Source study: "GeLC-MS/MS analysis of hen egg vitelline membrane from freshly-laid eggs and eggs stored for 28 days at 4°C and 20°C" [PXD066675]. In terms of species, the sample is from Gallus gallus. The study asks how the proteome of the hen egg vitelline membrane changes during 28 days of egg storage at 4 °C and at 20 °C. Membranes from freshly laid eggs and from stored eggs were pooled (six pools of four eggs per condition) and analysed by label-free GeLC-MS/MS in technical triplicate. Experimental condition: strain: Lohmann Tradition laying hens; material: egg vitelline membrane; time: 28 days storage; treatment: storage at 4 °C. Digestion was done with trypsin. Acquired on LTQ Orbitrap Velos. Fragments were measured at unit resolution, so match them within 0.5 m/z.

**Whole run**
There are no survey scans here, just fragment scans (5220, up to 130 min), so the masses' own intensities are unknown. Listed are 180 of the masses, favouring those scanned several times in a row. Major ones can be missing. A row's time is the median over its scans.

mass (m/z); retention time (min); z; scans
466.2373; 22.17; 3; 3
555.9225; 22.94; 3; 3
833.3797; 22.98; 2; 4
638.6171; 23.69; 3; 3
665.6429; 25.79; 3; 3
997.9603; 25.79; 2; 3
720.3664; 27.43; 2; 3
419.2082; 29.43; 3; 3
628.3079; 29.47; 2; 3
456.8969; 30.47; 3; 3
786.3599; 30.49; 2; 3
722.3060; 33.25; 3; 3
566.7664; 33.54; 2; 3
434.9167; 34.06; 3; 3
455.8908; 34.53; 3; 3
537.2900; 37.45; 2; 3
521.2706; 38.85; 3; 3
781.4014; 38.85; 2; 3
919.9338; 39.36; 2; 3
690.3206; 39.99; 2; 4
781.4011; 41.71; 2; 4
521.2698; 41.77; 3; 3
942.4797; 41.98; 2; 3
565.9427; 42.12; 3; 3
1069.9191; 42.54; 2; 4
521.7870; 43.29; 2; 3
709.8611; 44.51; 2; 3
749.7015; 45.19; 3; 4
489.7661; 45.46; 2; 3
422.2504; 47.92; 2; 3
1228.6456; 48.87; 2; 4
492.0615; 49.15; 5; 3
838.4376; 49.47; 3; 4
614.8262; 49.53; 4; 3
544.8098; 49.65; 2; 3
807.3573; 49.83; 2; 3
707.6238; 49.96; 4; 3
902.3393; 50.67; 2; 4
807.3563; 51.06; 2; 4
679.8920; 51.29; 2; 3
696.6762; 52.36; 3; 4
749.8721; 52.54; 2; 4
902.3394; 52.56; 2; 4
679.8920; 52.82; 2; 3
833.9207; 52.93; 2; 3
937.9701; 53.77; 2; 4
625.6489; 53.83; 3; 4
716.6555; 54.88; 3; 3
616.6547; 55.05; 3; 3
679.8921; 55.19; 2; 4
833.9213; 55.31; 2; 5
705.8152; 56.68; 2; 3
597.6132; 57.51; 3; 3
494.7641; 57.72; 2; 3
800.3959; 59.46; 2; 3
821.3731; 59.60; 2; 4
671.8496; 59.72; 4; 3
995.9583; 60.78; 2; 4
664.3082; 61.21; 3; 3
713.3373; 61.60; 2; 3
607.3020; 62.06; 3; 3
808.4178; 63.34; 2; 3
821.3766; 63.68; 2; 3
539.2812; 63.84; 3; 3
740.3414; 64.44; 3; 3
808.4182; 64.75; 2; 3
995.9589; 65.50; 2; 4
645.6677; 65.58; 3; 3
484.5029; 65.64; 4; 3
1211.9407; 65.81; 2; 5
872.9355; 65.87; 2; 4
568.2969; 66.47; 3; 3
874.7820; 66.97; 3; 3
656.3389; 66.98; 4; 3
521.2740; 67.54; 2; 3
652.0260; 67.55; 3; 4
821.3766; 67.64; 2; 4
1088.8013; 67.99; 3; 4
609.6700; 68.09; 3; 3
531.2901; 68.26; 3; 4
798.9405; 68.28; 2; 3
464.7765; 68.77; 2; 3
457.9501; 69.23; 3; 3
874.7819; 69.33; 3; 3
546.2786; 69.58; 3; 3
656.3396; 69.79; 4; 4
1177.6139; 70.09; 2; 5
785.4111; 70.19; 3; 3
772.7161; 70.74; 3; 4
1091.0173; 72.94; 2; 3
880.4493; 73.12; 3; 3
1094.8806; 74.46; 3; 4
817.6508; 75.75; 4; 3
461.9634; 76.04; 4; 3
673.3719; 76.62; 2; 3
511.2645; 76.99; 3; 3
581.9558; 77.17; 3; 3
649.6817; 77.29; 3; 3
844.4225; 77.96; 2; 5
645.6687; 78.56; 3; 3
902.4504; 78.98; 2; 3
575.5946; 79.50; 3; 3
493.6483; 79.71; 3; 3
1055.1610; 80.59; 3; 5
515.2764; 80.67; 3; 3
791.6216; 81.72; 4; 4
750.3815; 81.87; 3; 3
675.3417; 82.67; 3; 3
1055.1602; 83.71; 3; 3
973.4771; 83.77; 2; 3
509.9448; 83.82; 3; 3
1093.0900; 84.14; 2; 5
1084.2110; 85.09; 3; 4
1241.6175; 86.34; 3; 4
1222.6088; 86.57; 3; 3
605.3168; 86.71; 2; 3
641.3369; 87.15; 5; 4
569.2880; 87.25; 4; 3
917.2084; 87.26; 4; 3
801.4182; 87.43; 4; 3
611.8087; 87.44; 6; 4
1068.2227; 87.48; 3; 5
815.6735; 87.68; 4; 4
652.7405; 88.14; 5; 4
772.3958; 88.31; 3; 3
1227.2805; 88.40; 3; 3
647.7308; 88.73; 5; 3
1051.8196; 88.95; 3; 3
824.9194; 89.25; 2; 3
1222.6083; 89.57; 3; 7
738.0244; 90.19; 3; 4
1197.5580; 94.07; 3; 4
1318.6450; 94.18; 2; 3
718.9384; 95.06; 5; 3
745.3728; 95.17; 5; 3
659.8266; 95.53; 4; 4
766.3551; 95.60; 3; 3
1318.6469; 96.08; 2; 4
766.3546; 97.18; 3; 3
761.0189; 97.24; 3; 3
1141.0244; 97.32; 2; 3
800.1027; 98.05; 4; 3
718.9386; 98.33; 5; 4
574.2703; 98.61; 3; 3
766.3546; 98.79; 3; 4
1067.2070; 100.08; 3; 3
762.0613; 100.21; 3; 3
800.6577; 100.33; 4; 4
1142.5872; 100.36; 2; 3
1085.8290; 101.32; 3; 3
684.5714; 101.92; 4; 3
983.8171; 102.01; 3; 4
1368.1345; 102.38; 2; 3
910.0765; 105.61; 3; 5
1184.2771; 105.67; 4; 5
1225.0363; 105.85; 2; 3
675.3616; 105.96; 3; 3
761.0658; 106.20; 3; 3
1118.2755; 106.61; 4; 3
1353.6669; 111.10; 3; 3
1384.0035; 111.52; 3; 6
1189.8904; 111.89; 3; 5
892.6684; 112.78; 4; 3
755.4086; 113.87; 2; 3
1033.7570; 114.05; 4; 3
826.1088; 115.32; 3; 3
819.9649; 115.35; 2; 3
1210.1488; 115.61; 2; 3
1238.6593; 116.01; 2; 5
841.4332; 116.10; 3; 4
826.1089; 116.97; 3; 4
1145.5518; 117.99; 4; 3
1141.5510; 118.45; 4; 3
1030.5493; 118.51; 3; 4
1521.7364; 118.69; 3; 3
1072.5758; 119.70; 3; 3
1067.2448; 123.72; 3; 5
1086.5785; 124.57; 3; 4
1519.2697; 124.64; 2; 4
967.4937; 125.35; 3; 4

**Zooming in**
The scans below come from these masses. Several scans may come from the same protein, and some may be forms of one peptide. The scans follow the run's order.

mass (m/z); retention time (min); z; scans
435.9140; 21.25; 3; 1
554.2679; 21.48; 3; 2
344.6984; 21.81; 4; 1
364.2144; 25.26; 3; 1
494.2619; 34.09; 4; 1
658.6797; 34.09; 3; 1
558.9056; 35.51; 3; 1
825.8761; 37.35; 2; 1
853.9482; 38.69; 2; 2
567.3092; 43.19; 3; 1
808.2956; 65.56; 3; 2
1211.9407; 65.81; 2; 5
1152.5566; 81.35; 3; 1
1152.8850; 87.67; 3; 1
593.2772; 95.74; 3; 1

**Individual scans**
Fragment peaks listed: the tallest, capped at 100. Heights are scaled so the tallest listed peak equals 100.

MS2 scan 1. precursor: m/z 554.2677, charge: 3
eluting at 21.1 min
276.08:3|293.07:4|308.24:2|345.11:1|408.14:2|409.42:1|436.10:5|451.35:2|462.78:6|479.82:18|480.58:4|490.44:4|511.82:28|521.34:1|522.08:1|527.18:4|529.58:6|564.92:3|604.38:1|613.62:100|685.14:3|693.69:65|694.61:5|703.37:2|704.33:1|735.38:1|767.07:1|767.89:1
Peptide call: AGM[+15.9949]C[+57.0215]PAVGSSPTRPTR
Confidence: very high, 99%
Next best: -
From: WAP four-disulfide core domain 2 (WFDC2, A0A8V0YTD7)
Ions assigned: 479.82: y9++; 564.92: y11++; 613.62: y12++; 462.78: y13+++; 511.82: y14+++; 436.10: b4; 703.37: b7; 693.69: y13++ or b14++; 704.33: b7 isotope

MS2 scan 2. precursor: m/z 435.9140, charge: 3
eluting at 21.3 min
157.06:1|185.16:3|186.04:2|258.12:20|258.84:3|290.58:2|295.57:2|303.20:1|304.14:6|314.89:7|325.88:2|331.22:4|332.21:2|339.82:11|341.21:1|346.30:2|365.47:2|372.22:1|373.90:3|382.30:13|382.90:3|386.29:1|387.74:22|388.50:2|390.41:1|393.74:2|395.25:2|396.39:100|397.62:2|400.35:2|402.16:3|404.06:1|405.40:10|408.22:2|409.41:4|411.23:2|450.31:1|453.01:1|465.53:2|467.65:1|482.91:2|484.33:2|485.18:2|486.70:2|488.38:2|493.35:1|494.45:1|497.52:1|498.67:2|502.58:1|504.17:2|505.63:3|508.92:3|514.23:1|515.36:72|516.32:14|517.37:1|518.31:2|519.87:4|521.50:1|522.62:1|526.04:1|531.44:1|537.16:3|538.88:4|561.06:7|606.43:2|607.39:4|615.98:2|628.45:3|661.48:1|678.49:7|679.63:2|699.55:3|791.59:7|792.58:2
Peptide call: GQRPPAALP[+15.9949]APSK
Confidence: high, 90%
Next best: -
From: WAP four-disulfide core domain 2 (WFDC2, A0A8V0YTD7)
Ions assigned: 331.22: y3; 515.36: y5; 258.12: y5++; 628.45: y6; 314.89: y6++; 699.55: y7; 561.06: y11++; 607.39: b6; 678.49: b7; 339.82: b7++; 791.59: b8; 396.39: b8++; 516.32: y5 isotope; 679.63: b7 isotope; 792.58: b8 isotope

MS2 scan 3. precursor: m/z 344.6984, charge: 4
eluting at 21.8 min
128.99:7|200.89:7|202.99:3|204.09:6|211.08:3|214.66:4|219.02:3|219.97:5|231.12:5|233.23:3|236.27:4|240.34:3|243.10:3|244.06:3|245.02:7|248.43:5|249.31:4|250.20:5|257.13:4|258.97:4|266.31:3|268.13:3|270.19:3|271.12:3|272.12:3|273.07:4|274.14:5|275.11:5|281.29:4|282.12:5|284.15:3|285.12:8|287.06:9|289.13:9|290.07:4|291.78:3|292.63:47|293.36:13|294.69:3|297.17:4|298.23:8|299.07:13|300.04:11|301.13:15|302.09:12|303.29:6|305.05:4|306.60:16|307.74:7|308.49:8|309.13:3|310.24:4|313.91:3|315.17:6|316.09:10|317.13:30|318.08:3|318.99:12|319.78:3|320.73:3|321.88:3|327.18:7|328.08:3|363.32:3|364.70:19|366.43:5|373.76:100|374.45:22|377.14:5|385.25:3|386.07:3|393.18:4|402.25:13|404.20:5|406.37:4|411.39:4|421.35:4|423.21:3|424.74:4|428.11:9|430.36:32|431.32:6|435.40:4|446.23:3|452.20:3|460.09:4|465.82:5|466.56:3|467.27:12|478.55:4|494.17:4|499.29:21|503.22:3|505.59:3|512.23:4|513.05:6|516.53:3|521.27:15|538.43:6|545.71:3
Peptide call: ERC[+57.0215]AIIKTSLGK
Confidence: high, 95%
Next best: -
From: HEP21 secreted LY6/PLAUR domain containing, MHCB region (HEP21, E6N1V2)
Ions assigned: 204.09: y2; 317.13: y3; 404.20: y4; 373.76: y7++; 430.36: y8++; 499.29: b4-H2O; 521.27: b9-H2O++

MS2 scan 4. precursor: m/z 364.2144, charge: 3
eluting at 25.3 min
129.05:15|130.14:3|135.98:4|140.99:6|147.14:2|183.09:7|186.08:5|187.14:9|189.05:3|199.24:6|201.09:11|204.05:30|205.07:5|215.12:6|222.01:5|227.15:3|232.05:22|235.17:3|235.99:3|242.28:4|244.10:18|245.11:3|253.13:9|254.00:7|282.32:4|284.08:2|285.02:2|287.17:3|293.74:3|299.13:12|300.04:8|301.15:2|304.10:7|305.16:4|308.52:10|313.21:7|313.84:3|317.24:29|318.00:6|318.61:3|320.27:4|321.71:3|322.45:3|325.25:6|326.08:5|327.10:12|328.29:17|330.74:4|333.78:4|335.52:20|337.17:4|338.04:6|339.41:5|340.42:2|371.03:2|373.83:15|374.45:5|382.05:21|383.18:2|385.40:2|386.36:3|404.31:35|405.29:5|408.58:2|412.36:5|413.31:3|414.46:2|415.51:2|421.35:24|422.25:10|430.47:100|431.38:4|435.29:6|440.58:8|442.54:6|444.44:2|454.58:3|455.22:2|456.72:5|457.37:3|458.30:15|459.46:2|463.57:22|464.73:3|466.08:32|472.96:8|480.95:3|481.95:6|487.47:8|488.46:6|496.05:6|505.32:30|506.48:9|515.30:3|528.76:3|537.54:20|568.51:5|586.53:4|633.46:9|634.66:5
Relative to scan 3, this peptide measures about 285.14 Da lighter. Shared peaks include scan 3's y3, y4, y7++ and y8++.
Peptide call: C[+57.0215]AIIKTSLGK
Confidence: very high, 99%
Next best: -
From: HEP21 secreted LY6/PLAUR domain containing, MHCB region (HEP21, E6N1V2)
Ions assigned: 147.14: y1; 317.24: y3; 404.31: y4; 505.32: y5; 253.13: y5++; 633.46: y6; 373.83: y7++; 430.47: y8++; 466.08: y9++; 232.05: b2; 458.30: b4; 187.14: y2-NH3; 421.35: y8-H2O++; 327.10: b3-H2O; 204.05: y2 or a2; 405.29: y4 isotope; 459.46: b4 isotope; 506.48: y5 isotope; 634.66: y6 isotope

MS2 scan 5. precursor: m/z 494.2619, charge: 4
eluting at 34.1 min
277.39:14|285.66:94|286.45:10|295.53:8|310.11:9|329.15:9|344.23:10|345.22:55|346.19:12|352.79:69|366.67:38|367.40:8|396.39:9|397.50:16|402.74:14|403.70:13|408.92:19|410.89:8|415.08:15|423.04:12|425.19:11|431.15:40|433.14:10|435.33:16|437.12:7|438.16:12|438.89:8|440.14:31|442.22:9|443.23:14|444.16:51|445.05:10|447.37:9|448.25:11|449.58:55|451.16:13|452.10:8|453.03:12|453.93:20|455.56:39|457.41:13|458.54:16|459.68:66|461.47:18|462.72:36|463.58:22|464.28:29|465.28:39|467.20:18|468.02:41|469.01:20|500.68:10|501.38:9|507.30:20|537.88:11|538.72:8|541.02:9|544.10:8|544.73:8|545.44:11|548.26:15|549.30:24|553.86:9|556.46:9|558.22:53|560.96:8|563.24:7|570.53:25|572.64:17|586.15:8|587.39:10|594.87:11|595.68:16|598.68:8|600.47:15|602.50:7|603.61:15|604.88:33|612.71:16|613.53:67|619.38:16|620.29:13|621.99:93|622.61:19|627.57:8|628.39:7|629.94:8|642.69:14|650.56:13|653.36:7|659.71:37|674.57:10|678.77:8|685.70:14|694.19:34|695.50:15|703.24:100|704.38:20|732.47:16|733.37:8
Peptide call: C[+57.0215]KIC[+57.0215]GLQTKVESPQGLR
Confidence: very high, 99%
Next best: -
From: Vitelline membrane outer layer protein 1 (VMO1, P41366)
Ions assigned: 345.22: y3; 507.30: y9++; 558.22: y10++; 621.99: y11++; 619.38: b5; 732.47: b6; 545.44: b9++; 659.71: b11++; 440.14: b11+++; 703.24: b12++; 733.37: b6 isotope

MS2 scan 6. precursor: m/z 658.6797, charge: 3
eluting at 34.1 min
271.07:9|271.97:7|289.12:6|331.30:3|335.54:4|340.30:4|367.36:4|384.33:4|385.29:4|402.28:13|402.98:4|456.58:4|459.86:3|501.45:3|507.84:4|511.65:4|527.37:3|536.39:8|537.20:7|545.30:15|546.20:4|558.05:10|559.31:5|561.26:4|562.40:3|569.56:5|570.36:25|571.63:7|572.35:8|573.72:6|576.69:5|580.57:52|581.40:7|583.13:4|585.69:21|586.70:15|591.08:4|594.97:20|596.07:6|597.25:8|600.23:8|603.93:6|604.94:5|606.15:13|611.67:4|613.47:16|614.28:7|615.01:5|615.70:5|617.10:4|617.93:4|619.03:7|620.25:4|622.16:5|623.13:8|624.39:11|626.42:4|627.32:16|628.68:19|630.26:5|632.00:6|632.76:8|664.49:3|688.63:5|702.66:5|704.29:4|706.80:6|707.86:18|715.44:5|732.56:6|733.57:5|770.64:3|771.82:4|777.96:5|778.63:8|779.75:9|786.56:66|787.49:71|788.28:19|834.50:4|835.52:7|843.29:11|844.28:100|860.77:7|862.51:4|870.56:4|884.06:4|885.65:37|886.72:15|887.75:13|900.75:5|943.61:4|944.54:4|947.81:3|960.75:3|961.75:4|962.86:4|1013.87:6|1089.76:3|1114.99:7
Peptide call: C[+57.0215]KIC[+57.0215]GLQTKVESPQGLR
Confidence: very high, 99%
Next best: -
From: Vitelline membrane outer layer protein 1 (VMO1, P41366)
Ions assigned: 570.36: y5; 786.56: y7; 885.65: y8; 558.05: y10++; 289.12: b2; 402.28: b3; 732.56: b6; 1089.76: b9; 594.97: b10++; 844.28: b15++; 271.07: b2-H2O or y2-NH3; 545.30: b9++ or b4-NH3; 886.72: y8 isotope

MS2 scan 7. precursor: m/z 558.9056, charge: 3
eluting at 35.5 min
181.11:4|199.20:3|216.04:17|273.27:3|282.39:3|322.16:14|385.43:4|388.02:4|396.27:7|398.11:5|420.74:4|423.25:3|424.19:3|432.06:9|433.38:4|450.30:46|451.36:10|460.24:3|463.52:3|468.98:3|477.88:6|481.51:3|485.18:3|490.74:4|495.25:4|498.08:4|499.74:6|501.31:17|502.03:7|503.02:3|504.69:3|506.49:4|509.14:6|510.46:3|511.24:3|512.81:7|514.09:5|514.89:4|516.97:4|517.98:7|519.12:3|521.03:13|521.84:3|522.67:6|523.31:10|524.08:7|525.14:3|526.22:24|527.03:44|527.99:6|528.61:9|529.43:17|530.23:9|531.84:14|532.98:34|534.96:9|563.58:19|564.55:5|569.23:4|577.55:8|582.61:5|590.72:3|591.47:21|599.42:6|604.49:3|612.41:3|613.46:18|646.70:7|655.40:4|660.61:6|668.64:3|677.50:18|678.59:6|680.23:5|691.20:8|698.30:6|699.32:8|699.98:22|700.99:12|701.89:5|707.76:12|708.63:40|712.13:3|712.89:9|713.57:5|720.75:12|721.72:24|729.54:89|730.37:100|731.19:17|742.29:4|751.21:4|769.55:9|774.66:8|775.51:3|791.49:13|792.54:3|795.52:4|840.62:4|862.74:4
Peptide call: SQGGGDDTAANNIQFR, carrying an aluminium ion in place of three protons (+23.958 Da) at an undetermined site
Confidence: high, 90%
Next best: -
From: Vitelline membrane outer layer protein 1 (VMO1, P41366)
Ions assigned: 322.16: y2; 450.30: y3; 563.58: y4; 791.49: y6; 730.37: y14++; 216.04: b2; 273.27: b3; 526.22: b6; 742.29: b8; 613.46: b13++; 677.50: y5 or b14++; 451.36: y3 isotope; 564.55: y4 isotope; 792.54: y6 isotope

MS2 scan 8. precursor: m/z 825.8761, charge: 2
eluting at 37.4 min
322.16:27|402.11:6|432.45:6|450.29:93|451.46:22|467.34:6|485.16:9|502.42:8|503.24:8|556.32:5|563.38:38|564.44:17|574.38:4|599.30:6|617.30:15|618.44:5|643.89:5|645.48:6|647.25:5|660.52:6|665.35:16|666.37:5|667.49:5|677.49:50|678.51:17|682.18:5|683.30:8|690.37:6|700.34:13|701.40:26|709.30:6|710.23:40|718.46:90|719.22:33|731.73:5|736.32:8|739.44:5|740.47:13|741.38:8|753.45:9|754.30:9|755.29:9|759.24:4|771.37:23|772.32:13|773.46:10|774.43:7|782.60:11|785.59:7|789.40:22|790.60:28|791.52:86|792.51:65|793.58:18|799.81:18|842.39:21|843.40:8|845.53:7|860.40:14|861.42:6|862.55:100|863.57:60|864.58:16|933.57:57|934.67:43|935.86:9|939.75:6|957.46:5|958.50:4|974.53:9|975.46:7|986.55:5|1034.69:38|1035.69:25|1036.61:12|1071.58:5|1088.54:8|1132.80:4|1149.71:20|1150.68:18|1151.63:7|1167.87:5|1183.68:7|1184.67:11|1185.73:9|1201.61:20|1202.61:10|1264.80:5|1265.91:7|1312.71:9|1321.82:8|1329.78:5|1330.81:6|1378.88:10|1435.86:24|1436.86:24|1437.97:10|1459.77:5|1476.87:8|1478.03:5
Relative to scan 7, the neutral mass is about 23.96 Da lighter. Recurring here: scan 7's y2, y3, y4 and y6. Moved by the same mass: scan 7's b6 to 502.42.
Peptide call: SQGGGDDTAANNIQFR
Confidence: very high, 99%
Next best: -
From: Vitelline membrane outer layer protein 1 (VMO1, P41366)
Ions assigned: 322.16: y2; 450.29: y3; 563.38: y4; 677.49: y5; 791.52: y6; 862.55: y7; 933.57: y8; 467.34: y8++; 1034.69: y9; 1149.71: y10; 1264.80: y11; 1321.82: y12; 1435.86: y14; 782.60: y15++; 502.42: b6; 617.30: b7; 789.40: b9; 860.40: b10; 974.53: b11; 1088.54: b12; 1201.61: b13; 1329.78: b14; 1476.87: b15; 660.52: y5-NH3; 845.53: y7-NH3; 485.16: b6-NH3; 599.30: b7-H2O; 700.34: b8-H2O; 701.40: b8-NH3; 771.37: b9-H2O; 842.39: b10-H2O; 957.46: b11-NH3; 1071.58: b12-NH3; 1183.68: b13-H2O; 1184.67: b13-NH3; 1312.71: b14-NH3; 1459.77: b15-NH3; 690.37: a8; 718.46: y14++ or b8; 451.46: y3 isotope; 564.44: y4 isotope; 618.44: b7 isotope; 678.51: y5 isotope; 772.32: b9-H2O isotope; 861.42: b10 isotope; 863.57: y7 isotope; 934.67: y8 isotope; 1035.69: y9 isotope; 1185.73: b13-NH3 isotope; 1202.61: b13 isotope; 1436.86: y14 isotope; 1478.03: b15 isotope

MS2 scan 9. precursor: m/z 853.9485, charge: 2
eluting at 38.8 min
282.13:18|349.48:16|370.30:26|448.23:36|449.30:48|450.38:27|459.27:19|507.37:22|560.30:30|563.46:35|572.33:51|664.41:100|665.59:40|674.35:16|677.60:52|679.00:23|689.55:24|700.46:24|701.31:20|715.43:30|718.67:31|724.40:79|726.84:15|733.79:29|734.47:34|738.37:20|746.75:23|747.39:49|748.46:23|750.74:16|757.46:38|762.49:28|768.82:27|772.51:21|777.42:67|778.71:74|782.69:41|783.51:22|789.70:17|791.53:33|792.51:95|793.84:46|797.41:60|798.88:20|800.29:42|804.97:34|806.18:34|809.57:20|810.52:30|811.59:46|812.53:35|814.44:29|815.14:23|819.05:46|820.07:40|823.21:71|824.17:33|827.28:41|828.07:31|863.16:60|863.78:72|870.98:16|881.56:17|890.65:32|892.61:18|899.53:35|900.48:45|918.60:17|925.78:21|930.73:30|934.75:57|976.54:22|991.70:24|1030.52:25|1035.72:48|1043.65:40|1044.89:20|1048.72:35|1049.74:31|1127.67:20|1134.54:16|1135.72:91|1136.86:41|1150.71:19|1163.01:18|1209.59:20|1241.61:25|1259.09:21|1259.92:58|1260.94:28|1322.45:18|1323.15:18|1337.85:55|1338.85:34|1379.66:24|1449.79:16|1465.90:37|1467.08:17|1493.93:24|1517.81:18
Peptide call: LKQSDSGTLITDVSSR
Confidence: very high, 99%
Next best: -
From: Vitellogenin-2 (VTG2, P02845)
Ions assigned: 349.48: y3; 448.23: y4; 563.46: y5; 664.41: y6; 777.42: y7; 890.65: y8; 991.70: y9; 1048.72: y10; 1135.72: y11; 1337.85: y13; 1465.90: y14; 733.79: y14++; 797.41: y15++; 370.30: b3; 572.33: b5; 930.73: b9; 1043.65: b10; 1259.92: b12; 1127.67: b11-NH3; 1241.61: b12-H2O; 665.59: y6 isotope; 1136.86: y11 isotope; 1260.94: b12 isotope; 1338.85: y13 isotope; 1467.08: y14 isotope

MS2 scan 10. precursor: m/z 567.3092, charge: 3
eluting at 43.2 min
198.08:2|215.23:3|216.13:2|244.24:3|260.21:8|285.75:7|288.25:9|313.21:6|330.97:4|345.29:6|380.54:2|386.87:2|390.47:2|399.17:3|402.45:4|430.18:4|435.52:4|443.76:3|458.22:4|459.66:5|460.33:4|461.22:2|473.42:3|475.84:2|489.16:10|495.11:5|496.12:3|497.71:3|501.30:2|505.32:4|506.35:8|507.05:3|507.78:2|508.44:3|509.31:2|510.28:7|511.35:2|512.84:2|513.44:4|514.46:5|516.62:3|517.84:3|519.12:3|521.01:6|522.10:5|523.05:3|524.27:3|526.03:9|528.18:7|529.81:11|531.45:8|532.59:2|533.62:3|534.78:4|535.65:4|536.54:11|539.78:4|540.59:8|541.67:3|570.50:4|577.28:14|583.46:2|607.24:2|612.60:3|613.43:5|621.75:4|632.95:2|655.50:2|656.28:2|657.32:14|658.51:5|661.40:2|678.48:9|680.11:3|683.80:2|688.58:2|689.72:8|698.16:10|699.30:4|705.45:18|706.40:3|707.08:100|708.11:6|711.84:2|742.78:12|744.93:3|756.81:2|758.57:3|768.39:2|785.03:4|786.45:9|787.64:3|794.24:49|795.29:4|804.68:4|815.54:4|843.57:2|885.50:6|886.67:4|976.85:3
Against scan 6, the neutral mass is about 274.11 Da lighter. Recurring here: that scan's y7 and y8. Moved by the same mass: that scan's b9 to 815.54 (b7 here).
Peptide call: IC[+71.0371]GLQTKVESPQGLR
Confidence: moderate, 75%
Next best: -
From: Vitelline membrane outer layer protein 1 (VMO1, P41366), if the peptide is right
Ions assigned: 288.25: y2; 473.42: y4; 657.32: y6; 786.45: y7; 885.50: y8; 794.24: y14++; 529.81: y14+++; 815.54: b7; 260.21: a2; 678.48: y12++ or b12++; 698.16: b13-H2O++ or y13-H2O++; 707.08: y13++ or b13++; 658.51: y6 isotope; 787.64: y7 isotope

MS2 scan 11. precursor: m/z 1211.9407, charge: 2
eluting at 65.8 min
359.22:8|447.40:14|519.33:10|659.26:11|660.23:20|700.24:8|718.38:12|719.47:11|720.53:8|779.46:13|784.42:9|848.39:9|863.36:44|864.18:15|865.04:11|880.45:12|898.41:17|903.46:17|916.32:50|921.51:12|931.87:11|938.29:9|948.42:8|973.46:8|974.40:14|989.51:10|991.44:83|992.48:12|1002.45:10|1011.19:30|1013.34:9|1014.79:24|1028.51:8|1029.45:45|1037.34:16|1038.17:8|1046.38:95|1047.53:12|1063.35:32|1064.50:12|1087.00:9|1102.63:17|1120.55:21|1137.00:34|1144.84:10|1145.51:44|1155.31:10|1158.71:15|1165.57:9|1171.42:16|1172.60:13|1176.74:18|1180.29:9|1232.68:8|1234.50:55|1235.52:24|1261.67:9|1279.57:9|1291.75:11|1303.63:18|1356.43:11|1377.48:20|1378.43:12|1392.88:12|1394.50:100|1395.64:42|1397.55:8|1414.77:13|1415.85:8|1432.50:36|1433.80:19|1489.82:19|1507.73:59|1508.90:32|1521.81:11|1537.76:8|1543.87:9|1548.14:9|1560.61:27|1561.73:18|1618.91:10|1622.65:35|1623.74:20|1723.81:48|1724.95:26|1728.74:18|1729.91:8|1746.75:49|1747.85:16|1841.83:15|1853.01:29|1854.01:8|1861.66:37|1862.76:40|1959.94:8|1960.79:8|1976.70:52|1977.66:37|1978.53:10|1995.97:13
Peptide call: YSC[+57.0215]C[+57.0215]ETDLC[+57.0215]NEKWDDDPTD
Confidence: very high, 99%
Next best: -
From: HEP21 secreted LY6/PLAUR domain containing, MHCB region (HEP21, E6N1V2)
Ions assigned: 863.36: y7; 991.44: y8; 1120.55: y9; 1234.50: y10; 1394.50: y11; 1507.73: y12; 1622.65: y13; 1723.81: y14; 1087.00: y17++; 700.24: b5; 916.32: b7; 1029.45: b8; 1432.50: b11; 1560.61: b12; 1746.75: b13; 1861.66: b14; 1976.70: b15; 1046.38: b16++; 1145.51: b18++; 659.26: y6-H2O; 973.46: y8-H2O; 974.40: y8-NH3; 1377.48: y11-NH3; 1171.42: b9-H2O; 1728.74: b13-H2O; 864.18: y7 isotope; 992.48: y8 isotope; 1172.60: b9-H2O isotope; 1235.52: y10 isotope; 1378.43: y11-NH3 isotope; 1395.64: y11 isotope; 1508.90: y12 isotope; 1561.73: b12 isotope; 1623.74: y13 isotope; 1724.95: y14 isotope; 1729.91: b13-H2O isotope; 1747.85: b13 isotope; 1862.76: b14 isotope; 1977.66: b15 isotope

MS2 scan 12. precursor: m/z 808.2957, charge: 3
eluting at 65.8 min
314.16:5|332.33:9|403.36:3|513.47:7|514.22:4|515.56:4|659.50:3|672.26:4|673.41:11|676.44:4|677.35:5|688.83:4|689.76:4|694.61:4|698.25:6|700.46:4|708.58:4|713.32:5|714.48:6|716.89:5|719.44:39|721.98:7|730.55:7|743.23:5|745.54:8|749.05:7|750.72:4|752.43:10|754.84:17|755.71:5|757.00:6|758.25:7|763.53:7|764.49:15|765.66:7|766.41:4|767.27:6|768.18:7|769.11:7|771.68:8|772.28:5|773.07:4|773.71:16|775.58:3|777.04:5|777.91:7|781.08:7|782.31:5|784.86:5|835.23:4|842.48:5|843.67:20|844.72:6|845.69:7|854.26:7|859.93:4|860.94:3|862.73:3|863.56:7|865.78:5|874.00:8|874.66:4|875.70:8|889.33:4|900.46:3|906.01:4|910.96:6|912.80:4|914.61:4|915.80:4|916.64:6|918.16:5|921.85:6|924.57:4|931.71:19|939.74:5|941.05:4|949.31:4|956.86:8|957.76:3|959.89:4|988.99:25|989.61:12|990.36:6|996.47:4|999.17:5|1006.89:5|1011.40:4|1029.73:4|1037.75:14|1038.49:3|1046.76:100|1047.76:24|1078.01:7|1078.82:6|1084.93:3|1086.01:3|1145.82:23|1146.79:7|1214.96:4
Peptide call: YSC[+57.0215]C[+57.0215]ETDLC[+57.0215]NEKWDDDPTD
Confidence: very high, 99%
Next best: -
From: HEP21 secreted LY6/PLAUR domain containing, MHCB region (HEP21, E6N1V2)
Ions assigned: 332.33: y3; 677.35: y6; 874.00: b13++; 931.71: b14++; 988.99: b15++; 1046.76: b16++; 1145.82: b18++; 1037.75: b16-H2O++ or b16-NH3++

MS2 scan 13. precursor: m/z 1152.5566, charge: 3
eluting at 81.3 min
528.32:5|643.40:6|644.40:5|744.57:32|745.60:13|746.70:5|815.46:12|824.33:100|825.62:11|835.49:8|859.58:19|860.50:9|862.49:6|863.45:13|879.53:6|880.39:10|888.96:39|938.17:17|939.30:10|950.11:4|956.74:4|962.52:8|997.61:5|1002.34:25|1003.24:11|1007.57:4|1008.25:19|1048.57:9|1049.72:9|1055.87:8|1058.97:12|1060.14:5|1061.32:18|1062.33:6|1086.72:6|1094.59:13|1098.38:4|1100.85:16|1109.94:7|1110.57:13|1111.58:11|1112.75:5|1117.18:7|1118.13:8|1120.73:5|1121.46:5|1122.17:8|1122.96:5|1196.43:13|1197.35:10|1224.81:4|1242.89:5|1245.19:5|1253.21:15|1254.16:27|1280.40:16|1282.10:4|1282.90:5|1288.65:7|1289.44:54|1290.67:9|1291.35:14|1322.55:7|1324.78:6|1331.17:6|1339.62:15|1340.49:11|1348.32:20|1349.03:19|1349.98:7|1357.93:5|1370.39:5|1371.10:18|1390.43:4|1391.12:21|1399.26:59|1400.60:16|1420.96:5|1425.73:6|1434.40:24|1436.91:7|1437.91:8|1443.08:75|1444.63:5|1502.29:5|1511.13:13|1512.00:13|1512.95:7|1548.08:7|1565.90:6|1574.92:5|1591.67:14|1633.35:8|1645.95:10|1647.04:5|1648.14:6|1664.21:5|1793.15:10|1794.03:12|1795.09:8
Peptide call: QFC[+57.0215]HSGYANGFALKVEPSQFGRDDTALNGIR
Confidence: very high, 99%
Next best: -
From: Vitelline membrane outer layer protein 1 (VMO1, P41366)
Ions assigned: 643.40: y6; 744.57: y7; 859.58: y8; 824.33: y15++; 938.17: y17++; 1002.34: y18++; 1058.97: y19++; 1196.43: y22++; 1253.21: y23++; 1288.65: y24++; 1370.39: y25++; 1511.13: y28++; 1664.21: y30++; 880.39: b7; 997.61: b18++; 1443.08: b26++; 1049.72: y19-H2O++; 1322.55: b12-H2O; 1061.32: b19++ or y29+++; 745.60: y7 isotope; 860.50: y8 isotope

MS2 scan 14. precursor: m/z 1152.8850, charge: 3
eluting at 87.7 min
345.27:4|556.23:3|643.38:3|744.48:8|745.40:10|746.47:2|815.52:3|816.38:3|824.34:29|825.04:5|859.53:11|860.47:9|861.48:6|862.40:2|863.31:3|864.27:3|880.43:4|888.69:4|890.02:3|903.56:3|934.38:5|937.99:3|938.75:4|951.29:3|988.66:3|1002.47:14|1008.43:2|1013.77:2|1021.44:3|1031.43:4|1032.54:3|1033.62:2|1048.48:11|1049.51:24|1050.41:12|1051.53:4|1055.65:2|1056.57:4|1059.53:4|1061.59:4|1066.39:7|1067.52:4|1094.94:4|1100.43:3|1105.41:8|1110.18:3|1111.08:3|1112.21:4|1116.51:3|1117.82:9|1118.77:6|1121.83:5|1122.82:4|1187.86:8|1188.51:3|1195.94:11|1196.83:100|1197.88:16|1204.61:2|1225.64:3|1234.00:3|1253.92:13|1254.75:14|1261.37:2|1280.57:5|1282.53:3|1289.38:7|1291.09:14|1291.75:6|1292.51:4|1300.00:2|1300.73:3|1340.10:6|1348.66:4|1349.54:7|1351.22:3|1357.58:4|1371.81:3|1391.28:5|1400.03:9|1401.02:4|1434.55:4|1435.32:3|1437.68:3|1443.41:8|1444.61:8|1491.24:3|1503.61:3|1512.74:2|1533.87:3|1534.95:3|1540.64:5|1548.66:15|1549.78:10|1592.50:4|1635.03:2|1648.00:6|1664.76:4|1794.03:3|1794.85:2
Peptide call: QFC[+57.0215]HSGYAN[+0.9840]GFALKVEPSQFGRDDTALNGIR
Confidence: low, 50%
Next best: QFC[+57.0215]HSGYANGFALKVEPSQFGRDDTALN[+0.9840]GIR (very low, 35%); QFC[+57.0215]HSGYANGFALKVEPSQ[+0.9840]FGRDDTALNGIR (very low, 10%)
Positional isomers that this scan does not fully resolve.
From: Vitelline membrane outer layer protein 1 (VMO1, P41366)
Ions assigned under the best match: 345.27: y3; 643.38: y6; 744.48: y7; 859.53: y8; 824.34: y15++; 888.69: y16++; 937.99: y17++; 1195.94: y22++; 1253.92: y23++; 1289.38: y24++; 880.43: b7; 951.29: b8; 1066.39: b9; 556.23: b4-NH3; 863.31: b7-NH3; 934.38: b8-NH3; 1048.48: b9-H2O; 1105.41: b10-H2O; 1437.68: b13-NH3; 1002.47: y18++ or y28-NH3+++; 1049.51: b9-NH3 or y19-H2O++; 1291.09: b23-NH3++ or b23-H2O++; 1067.52: b9 isotope

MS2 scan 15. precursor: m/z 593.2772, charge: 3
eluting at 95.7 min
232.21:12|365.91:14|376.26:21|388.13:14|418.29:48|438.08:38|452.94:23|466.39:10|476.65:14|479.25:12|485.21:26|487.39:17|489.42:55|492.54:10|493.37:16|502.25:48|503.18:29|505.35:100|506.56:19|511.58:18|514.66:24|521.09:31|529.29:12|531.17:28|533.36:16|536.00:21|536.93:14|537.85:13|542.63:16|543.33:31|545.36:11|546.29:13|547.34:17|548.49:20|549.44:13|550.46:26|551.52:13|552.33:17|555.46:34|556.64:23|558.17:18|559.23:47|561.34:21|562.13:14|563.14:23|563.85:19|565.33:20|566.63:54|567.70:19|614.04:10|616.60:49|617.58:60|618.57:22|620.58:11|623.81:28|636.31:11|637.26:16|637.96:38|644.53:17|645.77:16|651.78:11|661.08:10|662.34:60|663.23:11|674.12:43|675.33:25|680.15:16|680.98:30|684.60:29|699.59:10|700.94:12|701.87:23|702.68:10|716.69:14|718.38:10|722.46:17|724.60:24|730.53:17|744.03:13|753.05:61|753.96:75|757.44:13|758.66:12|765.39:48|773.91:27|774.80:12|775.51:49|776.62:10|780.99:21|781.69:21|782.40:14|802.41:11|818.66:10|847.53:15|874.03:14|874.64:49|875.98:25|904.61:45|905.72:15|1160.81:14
Peptide call: C[+57.0215]SDEAVLVGD[+57.0215]GLSWGR
Confidence: high, 90%
Next best: -
From: Vitelline membrane outer layer protein 1 (VMO1, P41366)
Ions assigned: 232.21: y2; 418.29: y3; 505.35: y4; 847.53: y7; 904.61: y8; 452.94: y8++; 502.25: y9++; 559.23: y10++; 662.34: b6; 775.51: b7; 874.64: b8; 438.08: b8++; 466.39: b9++; 552.33: b10++; 680.98: b13++; 773.91: b14++; 802.41: b15++; 487.39: y4-H2O; 543.33: b10-H2O++; 663.23: b6 isotope; 776.62: b7 isotope; 905.72: y8 isotope

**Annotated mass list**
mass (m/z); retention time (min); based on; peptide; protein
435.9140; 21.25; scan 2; GQRPPAALP[+15.9949]APSK; WFDC2
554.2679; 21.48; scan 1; AGM[+15.9949]C[+57.0215]PAVGSSPTRPTR; WFDC2
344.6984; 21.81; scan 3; ERC[+57.0215]AIIKTSLGK; HEP21
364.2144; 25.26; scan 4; C[+57.0215]AIIKTSLGK; HEP21
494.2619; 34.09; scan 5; C[+57.0215]KIC[+57.0215]GLQTKVESPQGLR; VMO1
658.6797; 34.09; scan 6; C[+57.0215]KIC[+57.0215]GLQTKVESPQGLR; VMO1
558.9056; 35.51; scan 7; SQGGGDDTAANNIQFR + an aluminium ion in place of three protons (+23.958 Da) (site open); VMO1
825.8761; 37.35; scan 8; SQGGGDDTAANNIQFR; VMO1
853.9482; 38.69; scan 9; LKQSDSGTLITDVSSR; VTG2
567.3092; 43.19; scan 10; IC[+71.0371]GLQTKVESPQGLR (uncertain); VMO1, if the peptide is right
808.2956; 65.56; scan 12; YSC[+57.0215]C[+57.0215]ETDLC[+57.0215]NEKWDDDPTD; HEP21
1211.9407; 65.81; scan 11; YSC[+57.0215]C[+57.0215]ETDLC[+57.0215]NEKWDDDPTD; HEP21
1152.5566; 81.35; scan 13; QFC[+57.0215]HSGYANGFALKVEPSQFGRDDTALNGIR; VMO1
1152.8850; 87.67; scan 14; QFC[+57.0215]HSGYAN[+0.9840]GFALKVEPSQFGRDDTALNGIR (site uncertain); VMO1
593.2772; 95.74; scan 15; C[+57.0215]SDEAVLVGD[+57.0215]GLSWGR; VMO1

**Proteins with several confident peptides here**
- Scans 1 and 2: 2 peptides of WAP four-disulfide core domain 2 (WFDC2, A0A8V0YTD7). These scans cover residues 46-74 of its 282 residues.
- Scans 3, 4, 11 and 12: 3 peptides of HEP21 secreted LY6/PLAUR domain containing, MHCB region (HEP21, E6N1V2). These scans cover residues 47-58 and 89-107 of its 107 residues.
- Scans 5, 6, 7, 8, 13, 14 and 15: 4 peptides of Vitelline membrane outer layer protein 1 (VMO1, P41366). These scans cover residues 44-74, 114-145 and 153-169 of its 183 residues. Scan 10 may belong here too.